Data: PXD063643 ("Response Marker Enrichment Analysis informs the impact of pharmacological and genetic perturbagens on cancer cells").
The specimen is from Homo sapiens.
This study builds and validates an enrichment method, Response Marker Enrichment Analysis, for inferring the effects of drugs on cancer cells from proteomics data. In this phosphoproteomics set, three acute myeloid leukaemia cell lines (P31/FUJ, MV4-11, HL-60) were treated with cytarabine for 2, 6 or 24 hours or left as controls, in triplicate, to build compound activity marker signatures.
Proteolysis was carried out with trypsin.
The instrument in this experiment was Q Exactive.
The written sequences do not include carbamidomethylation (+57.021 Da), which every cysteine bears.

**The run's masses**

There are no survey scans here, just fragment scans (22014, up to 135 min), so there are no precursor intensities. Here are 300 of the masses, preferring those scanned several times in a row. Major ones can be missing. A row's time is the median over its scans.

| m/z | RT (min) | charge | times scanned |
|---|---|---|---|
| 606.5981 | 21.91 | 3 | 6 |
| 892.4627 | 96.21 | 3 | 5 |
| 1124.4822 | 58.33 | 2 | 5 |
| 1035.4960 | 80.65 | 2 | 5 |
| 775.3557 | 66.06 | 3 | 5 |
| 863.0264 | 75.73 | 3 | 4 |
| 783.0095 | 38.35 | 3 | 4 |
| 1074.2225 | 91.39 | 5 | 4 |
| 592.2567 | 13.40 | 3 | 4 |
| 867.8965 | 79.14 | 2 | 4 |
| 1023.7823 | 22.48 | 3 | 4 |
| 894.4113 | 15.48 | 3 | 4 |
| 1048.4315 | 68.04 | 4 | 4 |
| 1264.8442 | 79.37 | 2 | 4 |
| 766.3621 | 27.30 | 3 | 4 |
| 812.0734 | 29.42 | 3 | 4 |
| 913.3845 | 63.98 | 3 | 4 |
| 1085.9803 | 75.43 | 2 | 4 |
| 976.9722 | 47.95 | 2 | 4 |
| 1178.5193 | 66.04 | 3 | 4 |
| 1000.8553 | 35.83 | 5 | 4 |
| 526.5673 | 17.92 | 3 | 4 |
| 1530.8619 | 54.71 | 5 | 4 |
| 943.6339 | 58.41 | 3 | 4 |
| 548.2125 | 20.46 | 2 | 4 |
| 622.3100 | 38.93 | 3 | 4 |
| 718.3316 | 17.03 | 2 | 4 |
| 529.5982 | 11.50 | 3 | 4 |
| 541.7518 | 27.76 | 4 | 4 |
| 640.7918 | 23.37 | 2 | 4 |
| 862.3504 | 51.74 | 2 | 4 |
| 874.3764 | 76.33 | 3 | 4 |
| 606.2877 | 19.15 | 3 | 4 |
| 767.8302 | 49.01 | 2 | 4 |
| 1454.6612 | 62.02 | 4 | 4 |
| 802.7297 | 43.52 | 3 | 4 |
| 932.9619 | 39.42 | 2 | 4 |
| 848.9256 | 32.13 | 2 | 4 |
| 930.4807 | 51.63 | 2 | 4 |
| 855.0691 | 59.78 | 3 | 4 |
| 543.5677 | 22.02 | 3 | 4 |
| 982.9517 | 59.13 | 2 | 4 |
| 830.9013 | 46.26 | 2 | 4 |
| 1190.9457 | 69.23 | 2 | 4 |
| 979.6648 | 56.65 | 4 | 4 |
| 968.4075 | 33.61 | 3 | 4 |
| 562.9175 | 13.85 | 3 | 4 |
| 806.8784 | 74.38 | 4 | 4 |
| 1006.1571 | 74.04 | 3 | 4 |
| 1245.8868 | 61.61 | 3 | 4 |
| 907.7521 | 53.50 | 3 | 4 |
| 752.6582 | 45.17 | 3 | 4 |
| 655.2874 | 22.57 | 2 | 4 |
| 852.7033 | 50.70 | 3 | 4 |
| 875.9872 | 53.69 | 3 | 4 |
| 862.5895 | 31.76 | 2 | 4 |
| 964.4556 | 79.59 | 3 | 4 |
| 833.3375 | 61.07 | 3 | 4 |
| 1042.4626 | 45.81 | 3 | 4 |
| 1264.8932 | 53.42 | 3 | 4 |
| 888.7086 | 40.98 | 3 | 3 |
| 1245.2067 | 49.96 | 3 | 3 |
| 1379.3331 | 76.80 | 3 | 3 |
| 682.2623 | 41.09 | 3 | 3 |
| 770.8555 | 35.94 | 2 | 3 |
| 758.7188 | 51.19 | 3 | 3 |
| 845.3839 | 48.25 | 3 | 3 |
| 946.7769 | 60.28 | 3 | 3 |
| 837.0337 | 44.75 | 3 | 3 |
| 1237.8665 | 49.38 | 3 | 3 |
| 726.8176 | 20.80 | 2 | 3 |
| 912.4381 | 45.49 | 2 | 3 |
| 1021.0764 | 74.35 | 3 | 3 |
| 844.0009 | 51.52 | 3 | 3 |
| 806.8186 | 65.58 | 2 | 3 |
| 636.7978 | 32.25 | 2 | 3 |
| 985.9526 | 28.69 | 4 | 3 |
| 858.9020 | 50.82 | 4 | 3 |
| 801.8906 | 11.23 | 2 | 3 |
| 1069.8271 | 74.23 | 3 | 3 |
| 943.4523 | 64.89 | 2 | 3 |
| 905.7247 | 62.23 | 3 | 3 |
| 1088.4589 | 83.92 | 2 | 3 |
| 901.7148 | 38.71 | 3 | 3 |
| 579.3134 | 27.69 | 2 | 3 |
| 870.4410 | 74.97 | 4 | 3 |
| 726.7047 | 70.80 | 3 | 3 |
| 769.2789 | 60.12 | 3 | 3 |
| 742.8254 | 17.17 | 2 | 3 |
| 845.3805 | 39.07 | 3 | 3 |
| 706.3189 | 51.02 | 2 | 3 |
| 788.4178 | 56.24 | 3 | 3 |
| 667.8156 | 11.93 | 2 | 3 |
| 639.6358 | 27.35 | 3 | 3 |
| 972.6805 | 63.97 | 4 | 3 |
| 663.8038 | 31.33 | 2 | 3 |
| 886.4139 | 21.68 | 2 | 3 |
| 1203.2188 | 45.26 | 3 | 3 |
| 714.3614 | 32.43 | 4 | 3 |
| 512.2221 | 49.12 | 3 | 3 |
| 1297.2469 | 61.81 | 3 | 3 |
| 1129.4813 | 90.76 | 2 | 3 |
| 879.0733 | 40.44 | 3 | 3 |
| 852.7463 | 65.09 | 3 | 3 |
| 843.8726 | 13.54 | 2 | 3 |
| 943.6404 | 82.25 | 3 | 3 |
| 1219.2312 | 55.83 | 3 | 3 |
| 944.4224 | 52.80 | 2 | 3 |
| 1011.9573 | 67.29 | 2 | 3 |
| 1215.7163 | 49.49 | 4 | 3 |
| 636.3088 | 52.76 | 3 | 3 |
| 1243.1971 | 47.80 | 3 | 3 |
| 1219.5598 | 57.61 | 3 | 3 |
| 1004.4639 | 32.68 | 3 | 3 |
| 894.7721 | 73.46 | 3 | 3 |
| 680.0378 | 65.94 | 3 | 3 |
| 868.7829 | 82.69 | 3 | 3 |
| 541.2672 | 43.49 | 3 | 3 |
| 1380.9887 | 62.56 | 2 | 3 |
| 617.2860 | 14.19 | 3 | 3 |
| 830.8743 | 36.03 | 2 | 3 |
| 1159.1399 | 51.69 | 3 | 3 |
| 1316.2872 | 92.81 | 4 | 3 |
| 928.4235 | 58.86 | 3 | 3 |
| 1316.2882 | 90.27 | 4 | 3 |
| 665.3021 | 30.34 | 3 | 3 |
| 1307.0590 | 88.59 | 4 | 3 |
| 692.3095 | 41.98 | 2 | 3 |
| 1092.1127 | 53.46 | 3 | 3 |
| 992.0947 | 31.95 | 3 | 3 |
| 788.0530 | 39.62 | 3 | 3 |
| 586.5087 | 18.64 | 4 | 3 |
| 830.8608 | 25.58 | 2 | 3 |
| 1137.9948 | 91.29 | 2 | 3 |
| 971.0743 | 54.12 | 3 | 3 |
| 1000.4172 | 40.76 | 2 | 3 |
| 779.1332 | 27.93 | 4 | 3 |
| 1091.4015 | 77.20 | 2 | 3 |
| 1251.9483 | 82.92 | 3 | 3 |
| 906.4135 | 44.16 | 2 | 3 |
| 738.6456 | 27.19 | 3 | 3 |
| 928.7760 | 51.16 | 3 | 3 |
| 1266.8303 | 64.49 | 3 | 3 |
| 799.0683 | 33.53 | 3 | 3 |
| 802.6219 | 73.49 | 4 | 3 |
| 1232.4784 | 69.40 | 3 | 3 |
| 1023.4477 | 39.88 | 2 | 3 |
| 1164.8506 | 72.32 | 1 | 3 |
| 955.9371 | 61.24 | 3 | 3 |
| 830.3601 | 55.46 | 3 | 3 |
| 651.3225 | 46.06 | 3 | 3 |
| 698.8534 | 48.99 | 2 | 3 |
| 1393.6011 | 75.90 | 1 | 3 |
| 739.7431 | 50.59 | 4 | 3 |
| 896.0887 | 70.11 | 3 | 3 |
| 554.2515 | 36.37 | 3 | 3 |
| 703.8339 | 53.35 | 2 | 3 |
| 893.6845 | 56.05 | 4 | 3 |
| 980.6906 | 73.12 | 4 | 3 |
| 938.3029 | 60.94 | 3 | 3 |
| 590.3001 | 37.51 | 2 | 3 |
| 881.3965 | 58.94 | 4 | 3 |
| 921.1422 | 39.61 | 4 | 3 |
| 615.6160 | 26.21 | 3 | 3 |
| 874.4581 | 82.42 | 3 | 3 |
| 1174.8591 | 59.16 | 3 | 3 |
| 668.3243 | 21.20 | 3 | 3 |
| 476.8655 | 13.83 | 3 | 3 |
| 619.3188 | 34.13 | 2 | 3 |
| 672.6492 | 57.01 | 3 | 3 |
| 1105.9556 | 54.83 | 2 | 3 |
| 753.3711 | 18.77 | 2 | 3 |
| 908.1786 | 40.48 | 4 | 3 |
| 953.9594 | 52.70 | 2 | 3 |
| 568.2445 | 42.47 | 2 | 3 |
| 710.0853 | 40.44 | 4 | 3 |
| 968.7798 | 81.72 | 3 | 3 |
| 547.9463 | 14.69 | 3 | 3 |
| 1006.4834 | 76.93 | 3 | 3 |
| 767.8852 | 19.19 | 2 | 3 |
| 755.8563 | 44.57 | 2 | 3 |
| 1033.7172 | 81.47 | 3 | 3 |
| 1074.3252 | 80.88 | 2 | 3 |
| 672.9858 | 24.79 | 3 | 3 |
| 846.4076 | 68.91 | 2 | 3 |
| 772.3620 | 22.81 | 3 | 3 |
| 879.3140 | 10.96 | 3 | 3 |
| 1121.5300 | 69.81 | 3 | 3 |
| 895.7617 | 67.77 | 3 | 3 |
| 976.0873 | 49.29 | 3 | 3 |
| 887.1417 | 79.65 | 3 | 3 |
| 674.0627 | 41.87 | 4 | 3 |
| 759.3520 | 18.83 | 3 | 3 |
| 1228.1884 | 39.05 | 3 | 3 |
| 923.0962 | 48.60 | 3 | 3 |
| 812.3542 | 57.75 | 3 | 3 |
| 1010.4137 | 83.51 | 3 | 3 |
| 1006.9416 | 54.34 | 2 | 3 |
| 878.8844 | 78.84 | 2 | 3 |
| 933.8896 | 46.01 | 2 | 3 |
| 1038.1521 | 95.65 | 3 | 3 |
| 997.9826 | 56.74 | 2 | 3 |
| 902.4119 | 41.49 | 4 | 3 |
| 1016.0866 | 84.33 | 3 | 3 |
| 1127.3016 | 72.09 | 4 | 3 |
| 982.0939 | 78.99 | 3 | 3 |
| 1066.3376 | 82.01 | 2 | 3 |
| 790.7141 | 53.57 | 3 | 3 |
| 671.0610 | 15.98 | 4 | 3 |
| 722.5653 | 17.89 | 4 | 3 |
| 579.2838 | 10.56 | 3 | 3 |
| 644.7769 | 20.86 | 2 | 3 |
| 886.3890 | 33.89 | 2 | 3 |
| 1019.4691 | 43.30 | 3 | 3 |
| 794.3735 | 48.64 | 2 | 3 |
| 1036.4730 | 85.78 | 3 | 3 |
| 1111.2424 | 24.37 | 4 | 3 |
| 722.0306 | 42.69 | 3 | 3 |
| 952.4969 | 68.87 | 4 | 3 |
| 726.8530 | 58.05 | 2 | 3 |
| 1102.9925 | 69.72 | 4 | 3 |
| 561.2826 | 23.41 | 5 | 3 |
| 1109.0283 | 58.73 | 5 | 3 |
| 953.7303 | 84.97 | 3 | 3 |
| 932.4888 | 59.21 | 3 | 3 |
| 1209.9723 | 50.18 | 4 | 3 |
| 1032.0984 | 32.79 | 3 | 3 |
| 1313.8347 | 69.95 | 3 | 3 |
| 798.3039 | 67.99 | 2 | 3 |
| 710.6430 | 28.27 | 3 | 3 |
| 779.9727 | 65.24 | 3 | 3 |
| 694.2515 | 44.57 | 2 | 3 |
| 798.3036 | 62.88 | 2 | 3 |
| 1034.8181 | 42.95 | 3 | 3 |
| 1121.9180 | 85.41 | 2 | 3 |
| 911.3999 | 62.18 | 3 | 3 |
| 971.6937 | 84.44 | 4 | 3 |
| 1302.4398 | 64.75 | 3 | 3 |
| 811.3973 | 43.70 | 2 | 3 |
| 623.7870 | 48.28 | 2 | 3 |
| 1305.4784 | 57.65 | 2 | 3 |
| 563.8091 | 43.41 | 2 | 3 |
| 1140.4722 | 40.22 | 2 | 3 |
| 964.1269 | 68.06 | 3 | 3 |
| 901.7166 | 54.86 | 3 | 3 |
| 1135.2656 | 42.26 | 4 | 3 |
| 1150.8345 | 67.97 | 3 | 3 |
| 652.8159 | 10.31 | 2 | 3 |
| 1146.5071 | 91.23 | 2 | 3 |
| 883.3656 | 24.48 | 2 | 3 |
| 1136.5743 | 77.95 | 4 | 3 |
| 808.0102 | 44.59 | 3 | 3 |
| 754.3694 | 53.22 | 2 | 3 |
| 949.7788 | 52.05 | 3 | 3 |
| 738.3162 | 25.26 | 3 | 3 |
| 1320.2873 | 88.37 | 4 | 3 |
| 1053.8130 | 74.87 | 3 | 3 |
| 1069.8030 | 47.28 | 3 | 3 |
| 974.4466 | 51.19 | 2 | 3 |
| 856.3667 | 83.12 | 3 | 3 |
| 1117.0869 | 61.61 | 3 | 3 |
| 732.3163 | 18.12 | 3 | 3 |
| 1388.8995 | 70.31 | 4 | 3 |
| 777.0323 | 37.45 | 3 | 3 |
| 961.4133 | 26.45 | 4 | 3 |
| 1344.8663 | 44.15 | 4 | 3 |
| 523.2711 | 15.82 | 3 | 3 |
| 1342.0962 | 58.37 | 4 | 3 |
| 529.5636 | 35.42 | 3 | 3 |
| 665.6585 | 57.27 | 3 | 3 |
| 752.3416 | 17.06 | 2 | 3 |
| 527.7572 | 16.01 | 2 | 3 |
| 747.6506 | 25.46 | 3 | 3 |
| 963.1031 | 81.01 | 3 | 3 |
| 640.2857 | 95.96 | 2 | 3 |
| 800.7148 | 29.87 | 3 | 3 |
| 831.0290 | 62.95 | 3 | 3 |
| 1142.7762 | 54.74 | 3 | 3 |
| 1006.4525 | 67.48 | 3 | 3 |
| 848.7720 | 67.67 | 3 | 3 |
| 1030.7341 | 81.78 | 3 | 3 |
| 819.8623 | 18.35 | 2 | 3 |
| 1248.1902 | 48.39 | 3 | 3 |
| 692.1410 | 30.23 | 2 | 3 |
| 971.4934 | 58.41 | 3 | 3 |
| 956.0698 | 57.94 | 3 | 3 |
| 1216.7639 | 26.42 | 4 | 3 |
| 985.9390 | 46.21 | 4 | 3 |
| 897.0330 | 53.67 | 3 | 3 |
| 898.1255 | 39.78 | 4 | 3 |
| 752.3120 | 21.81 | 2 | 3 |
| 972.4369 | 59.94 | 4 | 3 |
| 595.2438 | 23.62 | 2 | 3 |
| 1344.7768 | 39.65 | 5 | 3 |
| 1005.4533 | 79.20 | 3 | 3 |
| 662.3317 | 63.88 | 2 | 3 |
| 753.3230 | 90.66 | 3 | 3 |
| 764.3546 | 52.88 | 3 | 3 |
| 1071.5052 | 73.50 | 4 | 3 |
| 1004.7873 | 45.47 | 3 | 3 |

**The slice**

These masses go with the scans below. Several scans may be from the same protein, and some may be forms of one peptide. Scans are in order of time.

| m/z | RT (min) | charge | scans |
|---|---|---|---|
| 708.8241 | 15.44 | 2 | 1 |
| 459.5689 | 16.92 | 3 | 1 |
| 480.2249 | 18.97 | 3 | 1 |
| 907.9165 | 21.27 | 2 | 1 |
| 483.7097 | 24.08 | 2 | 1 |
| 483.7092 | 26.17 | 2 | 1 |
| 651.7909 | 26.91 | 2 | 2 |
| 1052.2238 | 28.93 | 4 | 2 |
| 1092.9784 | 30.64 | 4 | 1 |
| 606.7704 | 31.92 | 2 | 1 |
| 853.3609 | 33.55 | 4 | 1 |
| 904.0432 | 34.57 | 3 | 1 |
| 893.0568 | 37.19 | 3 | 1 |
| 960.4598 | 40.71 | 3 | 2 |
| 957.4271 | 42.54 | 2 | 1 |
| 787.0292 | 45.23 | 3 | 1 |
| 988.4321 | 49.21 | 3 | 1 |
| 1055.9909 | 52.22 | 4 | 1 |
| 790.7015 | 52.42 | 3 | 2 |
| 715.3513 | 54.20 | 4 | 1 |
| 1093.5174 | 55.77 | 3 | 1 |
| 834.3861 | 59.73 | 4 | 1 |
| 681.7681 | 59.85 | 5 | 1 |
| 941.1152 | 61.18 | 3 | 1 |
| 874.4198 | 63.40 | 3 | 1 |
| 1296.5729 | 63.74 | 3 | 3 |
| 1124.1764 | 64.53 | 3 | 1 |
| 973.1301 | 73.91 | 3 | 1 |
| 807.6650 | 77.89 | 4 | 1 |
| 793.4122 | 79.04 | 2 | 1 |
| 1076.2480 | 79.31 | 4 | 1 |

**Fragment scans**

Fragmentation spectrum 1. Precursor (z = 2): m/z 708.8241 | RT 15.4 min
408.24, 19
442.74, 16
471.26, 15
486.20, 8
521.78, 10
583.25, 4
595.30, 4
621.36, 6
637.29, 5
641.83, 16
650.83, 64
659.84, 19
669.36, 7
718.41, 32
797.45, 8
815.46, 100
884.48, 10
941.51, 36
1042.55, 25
Fragment annotation: y6 = 621.36, y7 +P = 718.41, y8 +P = 815.46, y8(2+) = 408.24, y8-18 = 797.45, y9-98 = 884.48, y9-98(2+) = 442.74, y10-98 = 941.51, y10-98(2+) = 471.26, y11-98 = 1042.55, y11-98(2+) = 521.78, y12-98(2+) = 595.30, precursor-98(2+) = 659.84
Possible identities:
* EFTGS(+79.97)PPSSATKK (prob. 0.99)

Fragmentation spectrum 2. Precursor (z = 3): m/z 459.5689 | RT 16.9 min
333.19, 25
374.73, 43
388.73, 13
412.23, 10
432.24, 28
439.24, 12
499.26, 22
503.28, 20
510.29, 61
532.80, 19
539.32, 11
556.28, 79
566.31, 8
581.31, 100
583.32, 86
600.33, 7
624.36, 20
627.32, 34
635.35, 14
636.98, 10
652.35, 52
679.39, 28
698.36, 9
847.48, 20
Fragment annotation: y4 = 432.24, y5 +A = 503.28, y6 +P = 600.33, b5 = 539.32, y6-17 = 583.32, y11-98(2+) = 532.80, b7-98 = 679.39, b8-98(2+) = 388.73, b9-98 = 847.48
Possible identities:
* LTRPAAS(+79.97)PAVGEK (prob. 0.90)

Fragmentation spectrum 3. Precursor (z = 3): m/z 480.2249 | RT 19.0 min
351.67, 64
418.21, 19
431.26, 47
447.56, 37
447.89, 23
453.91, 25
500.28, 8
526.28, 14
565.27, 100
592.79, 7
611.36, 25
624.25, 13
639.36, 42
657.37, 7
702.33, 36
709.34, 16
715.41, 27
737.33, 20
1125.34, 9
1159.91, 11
Fragment annotation: y3 +QDR = 418.21, y4 +F = 565.27, y5 +H = 702.33, y5(2+) = 351.67, b6 = 624.25, b7 +L = 737.33, b6-98 = 526.28, b7-98 = 639.36, a7 = 709.34, precursor-98(3+) = 447.56
Possible identities:
* TRS(+79.97)AAGLHFQDR (prob. 0.55)
* T(+79.97)RSAAGLHFQDR (prob. 0.30)
These differ only in where the modification sits.

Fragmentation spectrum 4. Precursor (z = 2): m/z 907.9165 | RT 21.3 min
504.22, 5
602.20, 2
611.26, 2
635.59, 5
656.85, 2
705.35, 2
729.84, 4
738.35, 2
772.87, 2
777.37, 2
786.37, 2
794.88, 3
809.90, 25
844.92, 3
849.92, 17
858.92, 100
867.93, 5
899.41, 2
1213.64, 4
Fragment annotation: -
Possible identities: unidentified

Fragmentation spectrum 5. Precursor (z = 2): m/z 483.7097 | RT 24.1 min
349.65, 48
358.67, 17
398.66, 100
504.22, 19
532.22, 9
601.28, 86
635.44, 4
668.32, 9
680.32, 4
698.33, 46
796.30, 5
Fragment annotation: y6 = 796.30, y6(2+) = 398.66, b5 = 532.22, y4-98 = 504.22, y5-98 = 601.28, y6-98 = 698.33
Possible identities:
* GLPPS(+79.97)MER (prob. 0.95)

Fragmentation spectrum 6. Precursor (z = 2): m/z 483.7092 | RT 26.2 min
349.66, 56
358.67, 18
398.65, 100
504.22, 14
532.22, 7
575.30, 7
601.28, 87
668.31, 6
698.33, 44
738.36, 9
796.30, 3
The same precursor as scan 5, but 2 min later. The peaks in common include that scan's b5, y6 and y6(2+).
Fragment annotation: y6 = 796.30, y6(2+) = 398.65, b5 = 532.22, y4-98 = 504.22, y5-98 = 601.28, y6-98 = 698.33
Possible identities:
* GLPPS(+79.97)MER (prob. 0.95)

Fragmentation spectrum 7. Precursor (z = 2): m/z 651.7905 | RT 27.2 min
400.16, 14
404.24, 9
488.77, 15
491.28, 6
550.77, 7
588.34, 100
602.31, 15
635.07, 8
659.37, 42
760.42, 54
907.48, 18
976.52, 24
Fragment annotation: y4 = 404.24, y5 +S = 491.28, y6 +P = 588.34, y7 +A = 659.37, y8 +T = 760.42, y9 +F = 907.48, y10-98 = 976.52, y10-98(2+) = 488.77
Possible identities:
* NNS(+79.97)FTAPSTVGK (prob. 0.99)

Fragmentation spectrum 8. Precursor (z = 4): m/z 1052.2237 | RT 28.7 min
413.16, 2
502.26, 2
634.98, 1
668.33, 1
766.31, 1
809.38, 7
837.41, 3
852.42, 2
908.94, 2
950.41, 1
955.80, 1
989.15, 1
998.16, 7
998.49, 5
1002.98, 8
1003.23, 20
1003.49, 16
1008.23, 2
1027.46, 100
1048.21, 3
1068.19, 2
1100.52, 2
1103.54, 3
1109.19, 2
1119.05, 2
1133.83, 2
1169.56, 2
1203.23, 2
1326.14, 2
Fragment annotation: y4 = 502.26, y6 +PS(+79.97) = 766.31, y8 +PS = 950.41, b7 = 809.38, b16(2+) = 908.94, b20(2+) = 1119.05, b21(2+) +T = 1169.56, b24(2+) +PSE = 1326.14, b27(3+) +GRQ = 998.16, y6-98 = 668.33, y8-98 = 852.42
Possible identities:
* SPRPQQDPARPQEPTMPPPETPSEGRQPS(+79.97)PSPS(+79.97)PTER (prob. 0.55)
* SPRPQQDPARPQEPTMPPPETPS(+79.97)EGRQPSPSPS(+79.97)PTER (prob. 0.10)
* SPRPQQDPARPQEPTMPPPET(+79.97)PSEGRQPSPSPS(+79.97)PTER (prob. 0.10)
* SPRPQQDPARPQEPTMPPPETPSEGRQPSPS(+79.97)PS(+79.97)PTER (prob. 0.05)
These differ only in where the modification sits.

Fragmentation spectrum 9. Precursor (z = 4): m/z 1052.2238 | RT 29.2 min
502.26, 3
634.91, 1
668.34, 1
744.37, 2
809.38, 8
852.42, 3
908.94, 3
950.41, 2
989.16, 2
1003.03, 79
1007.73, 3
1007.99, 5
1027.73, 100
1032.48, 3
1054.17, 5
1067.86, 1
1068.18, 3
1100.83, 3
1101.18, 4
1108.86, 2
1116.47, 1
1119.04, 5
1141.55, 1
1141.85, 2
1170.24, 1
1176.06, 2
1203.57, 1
Fragment annotation: y4 = 502.26, y8 = 950.41, y29(3+) = 1100.83, b7 = 809.38, b13(2+) = 744.37, b16(2+) +PTM = 908.94, b20(2+) = 1119.04, y6-98 = 668.34, y8-98 = 852.42, y10-98 = 1116.47, precursor-98(4+) = 1027.73
Possible identities:
* SPRPQQDPARPQEPTMPPPETPSEGRQPS(+79.97)PSPS(+79.97)PTER (prob. 0.45)
* SPRPQQDPARPQEPTMPPPETPSEGRQPS(+79.97)PS(+79.97)PSPTER (prob. 0.20)
* SPRPQQDPARPQEPTMPPPET(+79.97)PSEGRQPSPSPS(+79.97)PTER (prob. 0.10)
These differ only in where the modification sits.

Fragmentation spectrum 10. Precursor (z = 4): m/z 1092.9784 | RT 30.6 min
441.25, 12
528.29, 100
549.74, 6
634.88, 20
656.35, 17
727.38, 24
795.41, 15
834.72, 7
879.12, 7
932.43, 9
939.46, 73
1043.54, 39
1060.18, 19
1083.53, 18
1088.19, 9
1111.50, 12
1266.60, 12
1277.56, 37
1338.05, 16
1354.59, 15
Fragment annotation: -
Possible identities: unassigned

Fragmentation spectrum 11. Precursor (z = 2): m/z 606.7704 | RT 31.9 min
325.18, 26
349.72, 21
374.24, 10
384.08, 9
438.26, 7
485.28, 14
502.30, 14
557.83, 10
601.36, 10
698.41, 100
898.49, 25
Fragment annotation: y3 +LNK = 374.24, y4 +Q = 502.30, y5 +V = 601.36, y6 +P = 698.41, y6(2+) = 349.72, b3 +SES(+79.97) = 384.08, y4-17 = 485.28, y8-98 = 898.49
Possible identities:
* SES(+79.97)MPVQLNK (prob. 0.85)
* S(+79.97)ESMPVQLNK (prob. 0.15)
These differ only in where the modification sits.

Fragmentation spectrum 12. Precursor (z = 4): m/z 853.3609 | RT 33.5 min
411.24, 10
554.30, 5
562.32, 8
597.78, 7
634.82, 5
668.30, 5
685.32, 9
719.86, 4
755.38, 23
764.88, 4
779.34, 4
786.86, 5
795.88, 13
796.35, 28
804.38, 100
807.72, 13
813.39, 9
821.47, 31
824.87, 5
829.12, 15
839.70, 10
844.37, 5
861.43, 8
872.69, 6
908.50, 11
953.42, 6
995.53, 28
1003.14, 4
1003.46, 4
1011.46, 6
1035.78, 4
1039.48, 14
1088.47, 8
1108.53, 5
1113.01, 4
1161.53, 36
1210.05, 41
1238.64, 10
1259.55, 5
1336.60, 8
Fragment annotation: y4 = 554.30, y7 +PGI = 821.47, y7(2+) = 411.24, y8 +S = 908.50, y9 +S = 995.53, y10(2+) +K = 562.32, y11 +D = 1238.64, y13(2+) +EA = 719.86, b6 = 668.30, b7 +Q = 796.35, b11(2+) = 597.78, y15-17(2+) = 844.37, y16-98(2+) = 861.43, y20-98(2+) = 1088.47, b7-17 = 779.34
Possible identities:
* AHSEKDQPPFGDS(+79.97)DDS(+79.97)VEADKSSPGIHLER (prob. 0.90)

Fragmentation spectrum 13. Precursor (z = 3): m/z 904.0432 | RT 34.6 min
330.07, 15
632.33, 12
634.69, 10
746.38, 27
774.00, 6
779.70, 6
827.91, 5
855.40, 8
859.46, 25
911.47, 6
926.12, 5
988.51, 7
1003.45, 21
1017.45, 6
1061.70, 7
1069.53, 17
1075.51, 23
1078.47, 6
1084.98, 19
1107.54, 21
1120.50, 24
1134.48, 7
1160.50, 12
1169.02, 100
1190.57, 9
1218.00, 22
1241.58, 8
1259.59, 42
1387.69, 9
Fragment annotation: y6 = 632.33, y7 +N = 746.38, y8 +L = 859.46, y9 +E = 988.51, y11 +DS = 1190.57, y22(2+) = 1218.00, y12-98 = 1259.59, y13-98 = 1387.69, y19-98(2+) = 1003.45, y20-98(2+) = 1084.98, y21-98(2+) = 1120.50, y21-18(2+) = 1160.50, y22-98(2+) = 1169.02
Possible identities:
* GSMPAYSGNNMDKS(+79.97)DSELNSEVAAR (prob. 0.55)
* GSMPAYSGNNMDKSDS(+79.97)ELNSEVAAR (prob. 0.30)
These differ only in where the modification sits.

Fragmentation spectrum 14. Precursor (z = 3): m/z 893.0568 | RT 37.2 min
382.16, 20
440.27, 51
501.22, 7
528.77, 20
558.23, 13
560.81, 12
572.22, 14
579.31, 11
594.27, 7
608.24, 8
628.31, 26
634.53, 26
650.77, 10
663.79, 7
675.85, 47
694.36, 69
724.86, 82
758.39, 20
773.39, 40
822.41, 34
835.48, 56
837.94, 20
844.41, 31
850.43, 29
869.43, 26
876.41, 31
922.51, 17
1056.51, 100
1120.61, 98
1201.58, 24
Fragment annotation: y4 = 440.27, y8 = 835.48, y9 +S = 922.51, y11 +PT = 1120.61, y11(2+) = 560.81, b10-98(2+) = 572.22
Possible identities:
* AS(+79.97)PGHS(+79.97)PHYFAASSPTSPNALPPAR (prob. 0.40)
* ASPGHS(+79.97)PHYFAASS(+79.97)PTSPNALPPAR (prob. 0.05)
* AS(+79.97)PGHSPHYFAASS(+79.97)PTSPNALPPAR (prob. 0.05)
These differ only in where the modification sits.

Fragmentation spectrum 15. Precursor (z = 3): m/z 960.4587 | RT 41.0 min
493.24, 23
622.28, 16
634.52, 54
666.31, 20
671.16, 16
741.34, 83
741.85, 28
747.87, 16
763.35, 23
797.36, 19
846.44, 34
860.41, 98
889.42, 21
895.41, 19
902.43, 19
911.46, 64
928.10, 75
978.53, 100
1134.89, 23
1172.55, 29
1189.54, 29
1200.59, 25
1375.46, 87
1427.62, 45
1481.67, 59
Fragment annotation: y6 = 666.31, y7 +P = 763.35, y8 +P = 860.41, y11 +PSQ = 1172.55, y14 +PPD = 1481.67, y14(2+) = 741.34, y17(2+) +PPQ = 902.43, b10-98 = 978.53, int(PPDPSQ) = 622.28
Possible identities:
* RATLGPT(+79.97)PTTPPQPPDPSQPPPGPMQH (prob. 0.30)
* RATLGPTPTT(+79.97)PPQPPDPSQPPPGPMQH (prob. 0.20)
* RAT(+79.97)LGPTPTTPPQPPDPSQPPPGPMQH (prob. 0.05)
These differ only in where the modification sits.

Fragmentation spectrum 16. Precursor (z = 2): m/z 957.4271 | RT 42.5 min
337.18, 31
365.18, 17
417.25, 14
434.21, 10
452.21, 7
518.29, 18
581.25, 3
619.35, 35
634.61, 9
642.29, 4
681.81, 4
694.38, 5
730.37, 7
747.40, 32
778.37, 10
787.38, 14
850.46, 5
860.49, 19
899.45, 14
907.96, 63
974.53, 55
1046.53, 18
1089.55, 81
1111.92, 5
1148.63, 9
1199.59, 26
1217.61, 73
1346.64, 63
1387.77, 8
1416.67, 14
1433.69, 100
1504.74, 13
Fragment annotation: y3 +LER = 417.25, y4 +T = 518.29, y5 +T = 619.35, y6 +Q = 747.40, y7 +L = 860.49, y8 +N = 974.53, y9 +D = 1089.55, y10 +Q = 1217.61, y11 +E = 1346.64, y12 +S = 1433.69, y13 +A = 1504.74, y6-17 = 730.37, y10-18 = 1199.59, y12-17 = 1416.67, y14-98(2+) = 787.38
Possible identities:
* ELS(+79.97)ASEQDNLQTTLER (prob. 0.99)

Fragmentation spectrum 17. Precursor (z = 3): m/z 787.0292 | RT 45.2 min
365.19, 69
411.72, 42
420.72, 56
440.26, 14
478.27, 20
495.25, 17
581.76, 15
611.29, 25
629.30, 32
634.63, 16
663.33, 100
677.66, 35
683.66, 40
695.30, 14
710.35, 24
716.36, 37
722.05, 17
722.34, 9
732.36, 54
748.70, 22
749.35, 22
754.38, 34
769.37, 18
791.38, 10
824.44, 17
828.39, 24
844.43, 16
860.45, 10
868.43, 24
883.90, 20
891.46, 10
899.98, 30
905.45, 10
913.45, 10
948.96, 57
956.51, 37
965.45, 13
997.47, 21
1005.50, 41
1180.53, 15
Fragment annotation: y5 = 495.25, y7 +PA = 663.33, b3 +NHL = 365.19, b4 +L = 478.27, b7 +QFA = 824.44, y8-98 = 732.36, y9-98 = 860.45, y16-98(2+) = 828.39, y18-98(2+) = 948.96, y19-98(2+) = 1005.50, precursor-98(3+) = 754.38
Possible identities:
* NHLLQFALES(+79.97)PAKS(+79.97)PASSSSK (prob. 0.90)

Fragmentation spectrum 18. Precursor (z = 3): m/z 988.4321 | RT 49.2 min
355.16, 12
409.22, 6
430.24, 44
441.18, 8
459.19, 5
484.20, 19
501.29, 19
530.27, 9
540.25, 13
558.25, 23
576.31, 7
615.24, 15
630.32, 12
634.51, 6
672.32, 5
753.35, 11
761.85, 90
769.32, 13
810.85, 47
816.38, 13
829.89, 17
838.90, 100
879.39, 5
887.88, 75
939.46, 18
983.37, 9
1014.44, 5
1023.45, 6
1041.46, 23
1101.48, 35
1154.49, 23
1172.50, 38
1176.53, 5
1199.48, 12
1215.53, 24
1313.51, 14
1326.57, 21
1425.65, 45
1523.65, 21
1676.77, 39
Fragment annotation: y4 = 430.24, y5 +A = 501.29, y6 +E = 630.32, y8 +GE = 816.38, y9 +S(+79.97) = 983.37, y11 +SE = 1199.48, y12 +N = 1313.51, y14 +PL = 1523.65, y15(2+) +P = 810.85, y17(2+) +PG = 887.88, y21(2+) = 1154.49, b4 = 459.19, b5 +V = 558.25, b9 = 1041.46, y10-98 = 1014.44, y11-98 = 1101.48, y12-98 = 1215.53, y14-98 = 1425.65, y15-98(2+) = 761.85, y17-98 = 1676.77, y17-98(2+) = 838.90, y17-17(2+) = 879.39, b4-18 = 441.18, b5-18 = 540.25, b9-18 = 1023.45, a5 = 530.27, int(PQEE) = 484.20, int(PGPPLN) = 576.31
Possible identities:
* MPETVPQEEM(+15.99)PGPPLNSES(+79.97)GEEAPTGR via the M+1 peak (prob. 0.85)

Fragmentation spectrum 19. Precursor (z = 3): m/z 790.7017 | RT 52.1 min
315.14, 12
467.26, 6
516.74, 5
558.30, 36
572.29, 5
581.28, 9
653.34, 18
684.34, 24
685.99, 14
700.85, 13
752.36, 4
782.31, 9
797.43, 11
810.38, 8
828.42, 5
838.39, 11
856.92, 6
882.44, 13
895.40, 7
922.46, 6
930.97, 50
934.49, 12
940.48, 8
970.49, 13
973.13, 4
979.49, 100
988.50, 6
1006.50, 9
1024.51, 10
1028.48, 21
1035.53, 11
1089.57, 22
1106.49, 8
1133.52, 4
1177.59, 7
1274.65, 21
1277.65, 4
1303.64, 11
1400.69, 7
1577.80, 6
Fragment annotation: y5 = 558.30, y7 +GS(+79.97) = 782.31, y8 +L = 895.40, y9(2+) +H = 516.74, y10 +T = 1133.52, y16(2+) = 838.39, y19(2+) +PPW = 1028.48, y19(3+) = 685.99, y7-98 = 684.34, y8-98 = 797.43, y9-98 = 934.49, y10-98 = 1035.53, y12-98 = 1277.65, y16-98 = 1577.80, y17-98(2+) = 882.44, y18-98(2+) = 930.97, y19-98(2+) = 979.49, b11-18 = 1106.49
Possible identities:
* QDAPPWGSGVELTHLGS(+79.97)PSAQR (prob. 0.90)

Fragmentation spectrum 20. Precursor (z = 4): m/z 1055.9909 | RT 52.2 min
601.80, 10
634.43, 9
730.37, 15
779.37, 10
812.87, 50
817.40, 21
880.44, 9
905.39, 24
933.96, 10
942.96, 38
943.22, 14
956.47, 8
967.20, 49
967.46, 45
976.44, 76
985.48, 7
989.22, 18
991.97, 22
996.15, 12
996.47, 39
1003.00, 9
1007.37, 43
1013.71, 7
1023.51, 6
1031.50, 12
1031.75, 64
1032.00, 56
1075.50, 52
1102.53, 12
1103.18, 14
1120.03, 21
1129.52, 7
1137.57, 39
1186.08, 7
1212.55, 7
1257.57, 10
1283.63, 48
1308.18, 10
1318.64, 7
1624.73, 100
Fragment annotation: y9 = 905.39, y10 +A = 976.44, y11 +V = 1075.50, y12 +H = 1212.55, y16 = 1624.73, y16(2+) = 812.87, y18(2+) +FL = 942.96, y25(2+) = 1283.63, y28(3+) +PRS(+79.97) = 996.15, b12-98 = 1137.57, b15-98(2+) = 779.37, b18-98(2+) = 933.96, b22-98(2+) = 1120.03, precursor-98(4+) = 1031.50, y28(3+) iso1 = 996.47
Possible identities:
* AVS(+79.97)PPHLDGPPSPRS(+79.97)PVIGSEVFLPNSNHVASGAGEAEER (prob. 0.30)
* AVSPPHLDGPPS(+79.97)PRS(+79.97)PVIGSEVFLPNSNHVASGAGEAEER (prob. 0.10)
* AVS(+79.97)PPHLDGPPS(+79.97)PRSPVIGSEVFLPNSNHVASGAGEAEER (prob. 0.10)
These differ only in where the modification sits.

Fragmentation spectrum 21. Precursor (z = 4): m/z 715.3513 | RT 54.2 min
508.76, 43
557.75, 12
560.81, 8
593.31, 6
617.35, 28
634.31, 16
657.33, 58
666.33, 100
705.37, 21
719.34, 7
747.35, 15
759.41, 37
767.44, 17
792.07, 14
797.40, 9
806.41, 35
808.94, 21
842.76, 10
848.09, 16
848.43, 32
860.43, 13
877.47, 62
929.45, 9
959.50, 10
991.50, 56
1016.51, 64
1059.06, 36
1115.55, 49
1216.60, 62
Fragment annotation: y6 = 705.37, y7 +T = 806.41, y9 +NA = 991.50, y14(2+) = 759.41, y15(2+) +V = 808.94, y19(2+) = 1059.06, y22(3+) +SGE = 797.40, y8-17 = 860.43, y11-18 = 1216.60
Possible identities:
* S(+79.97)LSTSGESLYHVLGLDKNATSDDIKK (prob. 0.25)
* SLSTS(+79.97)GESLYHVLGLDKNATSDDIKK (prob. 0.25)
* SLS(+79.97)TSGESLYHVLGLDKNATSDDIKK (prob. 0.20)
* SLST(+79.97)SGESLYHVLGLDKNATSDDIKK (prob. 0.15)
These differ only in where the modification sits.

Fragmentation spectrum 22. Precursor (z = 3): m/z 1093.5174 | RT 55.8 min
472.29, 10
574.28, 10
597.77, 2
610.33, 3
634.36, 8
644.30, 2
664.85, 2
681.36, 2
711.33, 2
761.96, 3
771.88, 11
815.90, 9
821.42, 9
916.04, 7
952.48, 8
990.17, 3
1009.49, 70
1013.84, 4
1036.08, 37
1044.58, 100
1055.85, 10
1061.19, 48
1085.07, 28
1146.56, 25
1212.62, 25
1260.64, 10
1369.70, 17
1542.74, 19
Fragment annotation: y4 = 472.29, y6 +WY = 821.42, y7 +M = 952.48, y8 +G = 1009.49, y9 +H = 1146.56, y13 = 1542.74, y13(2+) = 771.88, b7-18 = 644.30
Possible identities:
* SGSTESLNPRPQTTIS(+79.97)PADLHGMWYPTVR (prob. 0.25)
* S(+79.97)GSTESLNPRPQTTISPADLHGMWYPTVR (prob. 0.10)
* SGSTES(+79.97)LNPRPQTTISPADLHGMWYPTVR (prob. 0.05)
These differ only in where the modification sits.

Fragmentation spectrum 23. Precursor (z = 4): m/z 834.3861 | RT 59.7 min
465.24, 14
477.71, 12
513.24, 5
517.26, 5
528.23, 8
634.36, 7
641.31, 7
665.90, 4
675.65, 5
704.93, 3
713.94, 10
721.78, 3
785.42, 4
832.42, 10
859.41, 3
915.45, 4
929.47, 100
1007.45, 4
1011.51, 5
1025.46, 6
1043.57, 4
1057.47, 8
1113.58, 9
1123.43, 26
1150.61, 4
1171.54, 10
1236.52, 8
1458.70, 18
Fragment annotation: y8 = 832.42, y9 +P = 929.47, y9(2+) = 465.24, y11 +AL = 1113.58, y14 +ESE = 1458.70, b11 = 1123.43, b12 +L = 1236.52, b10-98(2+) = 477.71, b11-98 = 1025.46, b11-98(2+) = 513.24, int(PDDTV) = 528.23, int(PDDTVI) = 641.31
Possible identities:
* S(+79.97)PGKAEAESDALPDDTVIESEALPSDIAAEAR (prob. 0.50)
* SPGKAEAES(+79.97)DALPDDTVIESEALPSDIAAEAR (prob. 0.10)
These differ only in where the modification sits.

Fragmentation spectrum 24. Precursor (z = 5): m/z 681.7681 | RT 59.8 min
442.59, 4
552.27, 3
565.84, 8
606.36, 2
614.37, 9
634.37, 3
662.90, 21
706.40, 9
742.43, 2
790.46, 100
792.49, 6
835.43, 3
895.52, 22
Fragment annotation: y7 = 792.49, y10(2+) +PQI = 565.84, y11(2+) +P = 614.37, y12(2+) +P = 662.90, y13(2+) +S = 706.40, y15(2+) +PA = 790.46, y17(2+) +PI = 895.52, b8-18 = 835.43
Possible identities:
* ILEGPQQSLSGS(+79.97)PLQPIPASPPPQIPPGLRPR (prob. 0.40)
* ILEGPQQSLS(+79.97)GSPLQPIPASPPPQIPPGLRPR (prob. 0.10)
* ILEGPQQS(+79.97)LSGSPLQPIPASPPPQIPPGLRPR (prob. 0.10)
These differ only in where the modification sits.

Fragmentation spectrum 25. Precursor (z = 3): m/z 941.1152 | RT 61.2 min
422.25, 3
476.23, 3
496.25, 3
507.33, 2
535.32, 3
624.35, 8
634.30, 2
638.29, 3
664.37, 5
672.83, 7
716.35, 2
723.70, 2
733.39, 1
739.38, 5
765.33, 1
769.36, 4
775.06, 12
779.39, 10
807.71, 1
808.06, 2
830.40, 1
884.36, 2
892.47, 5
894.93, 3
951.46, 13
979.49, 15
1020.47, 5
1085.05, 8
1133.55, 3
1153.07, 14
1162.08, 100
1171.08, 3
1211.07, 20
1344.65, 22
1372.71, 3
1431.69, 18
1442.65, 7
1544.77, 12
Fragment annotation: y4 = 496.25, y5 +K = 624.35, y6 +D = 739.38, y8 +PD = 951.46, y8(2+) = 476.23, y12 = 1442.65, y13(2+) +S = 765.33, y22(2+) = 1211.07, y9-98 = 1020.47, y10-98 = 1133.55, y12-98 = 1344.65, y12-98(2+) = 672.83, y13-98 = 1431.69, y13-98(2+) = 716.35, y14-98 = 1544.77, y15-98(2+) = 830.40, y16-98(2+) = 894.93, y20-98(2+) = 1085.05, y22-98(2+) = 1162.08, int(PGPLGI) = 535.32
Possible identities:
* ETAVPGPLGIEDISPNLS(+79.97)PDDKSFSR (prob. 0.99)

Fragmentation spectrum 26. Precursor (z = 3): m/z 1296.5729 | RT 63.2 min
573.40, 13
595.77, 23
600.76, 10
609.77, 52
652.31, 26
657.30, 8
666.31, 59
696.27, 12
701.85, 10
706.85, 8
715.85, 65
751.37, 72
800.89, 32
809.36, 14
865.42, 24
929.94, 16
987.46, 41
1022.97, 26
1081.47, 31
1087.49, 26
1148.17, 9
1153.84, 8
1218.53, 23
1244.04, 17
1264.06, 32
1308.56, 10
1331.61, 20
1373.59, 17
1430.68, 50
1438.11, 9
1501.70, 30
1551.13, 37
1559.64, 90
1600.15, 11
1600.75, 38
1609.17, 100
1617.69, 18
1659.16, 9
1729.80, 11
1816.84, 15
Fragment annotation: -
Possible identities: unknown

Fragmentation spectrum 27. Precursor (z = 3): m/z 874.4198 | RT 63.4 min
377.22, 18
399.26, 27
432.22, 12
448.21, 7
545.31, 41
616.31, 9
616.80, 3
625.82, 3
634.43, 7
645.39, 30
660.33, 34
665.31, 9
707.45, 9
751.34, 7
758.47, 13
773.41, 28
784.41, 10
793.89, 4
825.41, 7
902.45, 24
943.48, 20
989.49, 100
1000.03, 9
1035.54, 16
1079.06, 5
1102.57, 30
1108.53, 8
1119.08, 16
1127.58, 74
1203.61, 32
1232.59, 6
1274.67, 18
Fragment annotation: y4 = 432.22, y5 +L = 545.31, y6 +D = 660.33, y7 +L = 773.41, y8 +E = 902.45, y9 +S = 989.49, y10 +L = 1102.57, y11 +T = 1203.61, y12 +A = 1274.67, y15-17(2+) = 793.89, y18-98(2+) = 943.48, y19-98(2+) = 1000.03, y20-98(2+) = 1035.54, y21-98(2+) = 1079.06, y22-98(2+) = 1127.58, b15-18(2+) = 751.34
Possible identities:
* DGPPSALGS(+79.97)RESLATLSELDLGAER (prob. 0.55)
* DGPPSALGSRES(+79.97)LATLSELDLGAER (prob. 0.45)
These differ only in where the modification sits.

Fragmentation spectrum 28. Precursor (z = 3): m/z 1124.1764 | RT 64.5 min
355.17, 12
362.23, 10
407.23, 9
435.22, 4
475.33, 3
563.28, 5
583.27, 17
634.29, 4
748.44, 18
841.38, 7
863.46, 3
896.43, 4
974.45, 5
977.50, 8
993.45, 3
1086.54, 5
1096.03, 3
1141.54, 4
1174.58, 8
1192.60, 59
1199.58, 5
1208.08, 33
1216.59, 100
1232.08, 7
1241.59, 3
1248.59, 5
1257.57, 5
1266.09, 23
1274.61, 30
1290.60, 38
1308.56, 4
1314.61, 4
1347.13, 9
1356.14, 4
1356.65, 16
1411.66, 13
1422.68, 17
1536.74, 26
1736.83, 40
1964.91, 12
Fragment annotation: y3 +SKK = 362.23, y4 +I = 475.33, y17(2+) = 974.45, b4 = 435.22, b5 +Q = 563.28, b7 +YD = 841.38, b13 = 1536.74, b15 +AE = 1736.83, y7-98 = 748.44, y8-98 = 863.46, y9-98 = 977.50, y11-98 = 1192.60, y13-98 = 1422.68, y18-98 = 1964.91, y21-18(2+) = 1208.08, y22-98(2+) = 1216.59, y23-17(2+) = 1314.61, b11-18 = 1290.60, int(PEQ) = 355.17, int(PEQLD) = 583.27
Possible identities:
* TLGYQYDPEQLDLAENMVSQNDGS(+79.97)FISKK (prob. 0.75)
* TLGYQYDPEQLDLAENMVSQNDGSFIS(+79.97)KK (prob. 0.20)
These differ only in where the modification sits.

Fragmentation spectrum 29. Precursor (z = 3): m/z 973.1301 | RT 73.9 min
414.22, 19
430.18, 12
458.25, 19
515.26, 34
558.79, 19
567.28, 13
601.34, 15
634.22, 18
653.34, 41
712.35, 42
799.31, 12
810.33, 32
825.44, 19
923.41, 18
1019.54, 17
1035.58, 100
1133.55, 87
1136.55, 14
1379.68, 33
Fragment annotation: y3 +PWR = 458.25, y6 +GQS(+79.97) = 810.33, y7 +L = 923.41, y9 +PL = 1133.55, y9(2+) = 567.28, b3 +LHY = 414.22, b4 +T = 515.26, y6-98 = 712.35, y7-98 = 825.44, y9-98 = 1035.58, y12-98 = 1379.68, b9-98 = 1019.54, b10-98(2+) = 558.79
Possible identities:
* LHYTPPLQS(+79.97)PIIDNDPLLGQS(+79.97)PWR (prob. 0.85)

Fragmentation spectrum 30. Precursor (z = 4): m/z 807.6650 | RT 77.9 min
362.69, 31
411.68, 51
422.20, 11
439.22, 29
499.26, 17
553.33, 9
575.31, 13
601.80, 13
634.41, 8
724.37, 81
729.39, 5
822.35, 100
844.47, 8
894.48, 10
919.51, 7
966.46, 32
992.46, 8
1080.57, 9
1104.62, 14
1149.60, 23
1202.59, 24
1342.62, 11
Fragment annotation: y9 = 1202.59, y9(2+) = 601.80, b7 = 822.35, b7(2+) = 411.68, b9 +VA = 992.46, y9-98 = 1104.62, b7-98 = 724.37, b7-98(2+) = 362.69, b9-98 = 894.48
Possible identities:
* S(+79.97)PSRDKAVAVFYTIVTPLLNPFIYS(+79.97)LR (prob. 0.45)
* SPS(+79.97)RDKAVAVFYTIVTPLLNPFIYS(+79.97)LR (prob. 0.10)
* S(+79.97)PSRDKAVAVFYTIVTPLLNPFIY(+79.97)SLR (prob. 0.05)
These differ only in where the modification sits.

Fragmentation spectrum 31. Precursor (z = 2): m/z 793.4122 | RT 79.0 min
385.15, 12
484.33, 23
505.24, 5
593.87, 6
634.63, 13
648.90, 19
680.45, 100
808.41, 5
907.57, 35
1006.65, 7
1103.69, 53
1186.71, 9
Fragment annotation: y6 = 680.45, y8 +NI = 907.57, y9 +V = 1006.65, y10 +P = 1103.69, y11-98 = 1186.71, y11-98(2+) = 593.87, b3-98 = 385.15, b7-98 = 808.41
Possible identities:
* (+42.01)-MQT(+79.97)PVNIPVPVLR (prob. 0.90)

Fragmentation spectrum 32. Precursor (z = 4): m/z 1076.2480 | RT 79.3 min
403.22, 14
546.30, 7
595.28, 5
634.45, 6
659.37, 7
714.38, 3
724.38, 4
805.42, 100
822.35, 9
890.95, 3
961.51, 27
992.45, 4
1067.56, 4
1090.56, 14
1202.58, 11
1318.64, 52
Fragment annotation: y4 = 595.28, y6 +PL = 805.42, y6(2+) = 403.22, y8 +GV = 961.51, y9 +E = 1090.56, y11 +PM = 1318.64, b7-18 = 714.38
Possible identities:
* SVPTFTVIPEGPRS(+79.97)PS(+79.97)PLM(+15.99)VVDNEEEPMEGVPLEQYR (prob. 0.25)
* S(+79.97)VPTFTVIPEGPRSPS(+79.97)PLM(+15.99)VVDNEEEPMEGVPLEQYR (prob. 0.05)
* S(+79.97)VPTFTVIPEGPRS(+79.97)PSPLM(+15.99)VVDNEEEPMEGVPLEQYR (prob. 0.05)
These differ only in where the modification sits.

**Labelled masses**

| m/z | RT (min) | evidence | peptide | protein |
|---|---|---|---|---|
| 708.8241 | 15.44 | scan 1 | EFTGS(+79.97)PPSSATKK | TBC1D5 |
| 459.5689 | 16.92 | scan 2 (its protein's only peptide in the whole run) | LTRPAAS(+79.97)PAVGEK | CLASRP (rests on one peptide) |
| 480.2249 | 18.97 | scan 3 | TRS(+79.97)AAGLHFQDR (site uncertain) | PRAM1 |
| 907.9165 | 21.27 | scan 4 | no label | - |
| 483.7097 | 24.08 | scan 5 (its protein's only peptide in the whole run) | GLPPS(+79.97)MER | RBMX (rests on one peptide) |
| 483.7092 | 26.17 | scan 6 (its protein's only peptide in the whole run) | GLPPS(+79.97)MER | RBMX (rests on one peptide) |
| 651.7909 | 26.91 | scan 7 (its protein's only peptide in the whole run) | NNS(+79.97)FTAPSTVGK | PARN (rests on one peptide) |
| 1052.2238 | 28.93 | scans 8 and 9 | SPRPQQDPARPQEPTMPPPETPSEGRQPS(+79.97)PSPS(+79.97)PTER (uncertain) | PML, if the peptide is right |
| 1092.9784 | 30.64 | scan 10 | no label | - |
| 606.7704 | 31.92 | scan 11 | SES(+79.97)MPVQLNK (site uncertain) | TBC1D5 |
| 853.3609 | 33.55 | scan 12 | AHSEKDQPPFGDS(+79.97)DDS(+79.97)VEADKSSPGIHLER | MDC1 |
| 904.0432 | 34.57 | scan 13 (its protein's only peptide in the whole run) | GSMPAYSGNNMDKS(+79.97)DSELNSEVAAR (site uncertain) | CYBRD1 (rests on one peptide) |
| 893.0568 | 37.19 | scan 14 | AS(+79.97)PGHS(+79.97)PHYFAASSPTSPNALPPAR (only a guess) | NUP210, if the peptide is right |
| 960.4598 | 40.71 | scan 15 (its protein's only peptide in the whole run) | RATLGPT(+79.97)PTTPPQPPDPSQPPPGPMQH (only a guess) | PPP1R11, if the peptide is right (rests on one peptide) |
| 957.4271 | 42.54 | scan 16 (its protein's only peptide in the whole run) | ELS(+79.97)ASEQDNLQTTLER | XPC (rests on one peptide) |
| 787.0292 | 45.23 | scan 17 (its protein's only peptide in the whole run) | NHLLQFALES(+79.97)PAKS(+79.97)PASSSSK | RAD18 (rests on one peptide) |
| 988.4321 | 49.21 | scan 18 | MPETVPQEEM(+15.99)PGPPLNSES(+79.97)GEEAPTGR via the M+1 peak | POLR1G |
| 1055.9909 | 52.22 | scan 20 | AVS(+79.97)PPHLDGPPSPRS(+79.97)PVIGSEVFLPNSNHVASGAGEAEER (only a guess) | PML, if the peptide is right |
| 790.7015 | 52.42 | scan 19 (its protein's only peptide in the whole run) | QDAPPWGSGVELTHLGS(+79.97)PSAQR | PSD4 (rests on one peptide) |
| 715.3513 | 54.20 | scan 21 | S(+79.97)LSTSGESLYHVLGLDKNATSDDIKK (site uncertain) | DNAJC5 |
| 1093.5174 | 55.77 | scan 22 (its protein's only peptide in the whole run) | SGSTESLNPRPQTTIS(+79.97)PADLHGMWYPTVR (only a guess) | COG3, if the peptide is right (rests on one peptide) |
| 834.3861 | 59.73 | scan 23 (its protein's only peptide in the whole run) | S(+79.97)PGKAEAESDALPDDTVIESEALPSDIAAEAR (uncertain) | DDX24, if the peptide is right (rests on one peptide) |
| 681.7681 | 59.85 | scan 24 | ILEGPQQSLSGS(+79.97)PLQPIPASPPPQIPPGLRPR (only a guess) | POLR1G, if the peptide is right |
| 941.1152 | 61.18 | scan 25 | ETAVPGPLGIEDISPNLS(+79.97)PDDKSFSR | TP53BP1 |
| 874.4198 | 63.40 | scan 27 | DGPPSALGS(+79.97)RESLATLSELDLGAER (site uncertain) | RASAL3 |
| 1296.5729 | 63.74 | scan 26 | no label | - |
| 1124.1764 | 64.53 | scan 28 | TLGYQYDPEQLDLAENMVSQNDGS(+79.97)FISKK (site uncertain) | NECTIN1 |
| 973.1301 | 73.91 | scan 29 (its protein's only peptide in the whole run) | LHYTPPLQS(+79.97)PIIDNDPLLGQS(+79.97)PWR | LIN9 (rests on one peptide) |
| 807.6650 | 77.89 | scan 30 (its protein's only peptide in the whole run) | S(+79.97)PSRDKAVAVFYTIVTPLLNPFIYS(+79.97)LR (only a guess) | OR2AK2, if the peptide is right (rests on one peptide) |
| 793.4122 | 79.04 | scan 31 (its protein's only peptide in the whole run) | (+42.01)-MQT(+79.97)PVNIPVPVLR | GEMIN7 (rests on one peptide) |
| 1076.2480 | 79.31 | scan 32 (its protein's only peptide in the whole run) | SVPTFTVIPEGPRS(+79.97)PS(+79.97)PLM(+15.99)VVDNEEEPMEGVPLEQYR (only a guess) | INO80B, if the peptide is right (rests on one peptide) |

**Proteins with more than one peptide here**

- Scans 1 and 11: 2 peptides of TBC1 domain family member 5 (TBC1D5, Q92609). These scans cover residues 520-529 and 550-562 of its 795 residues.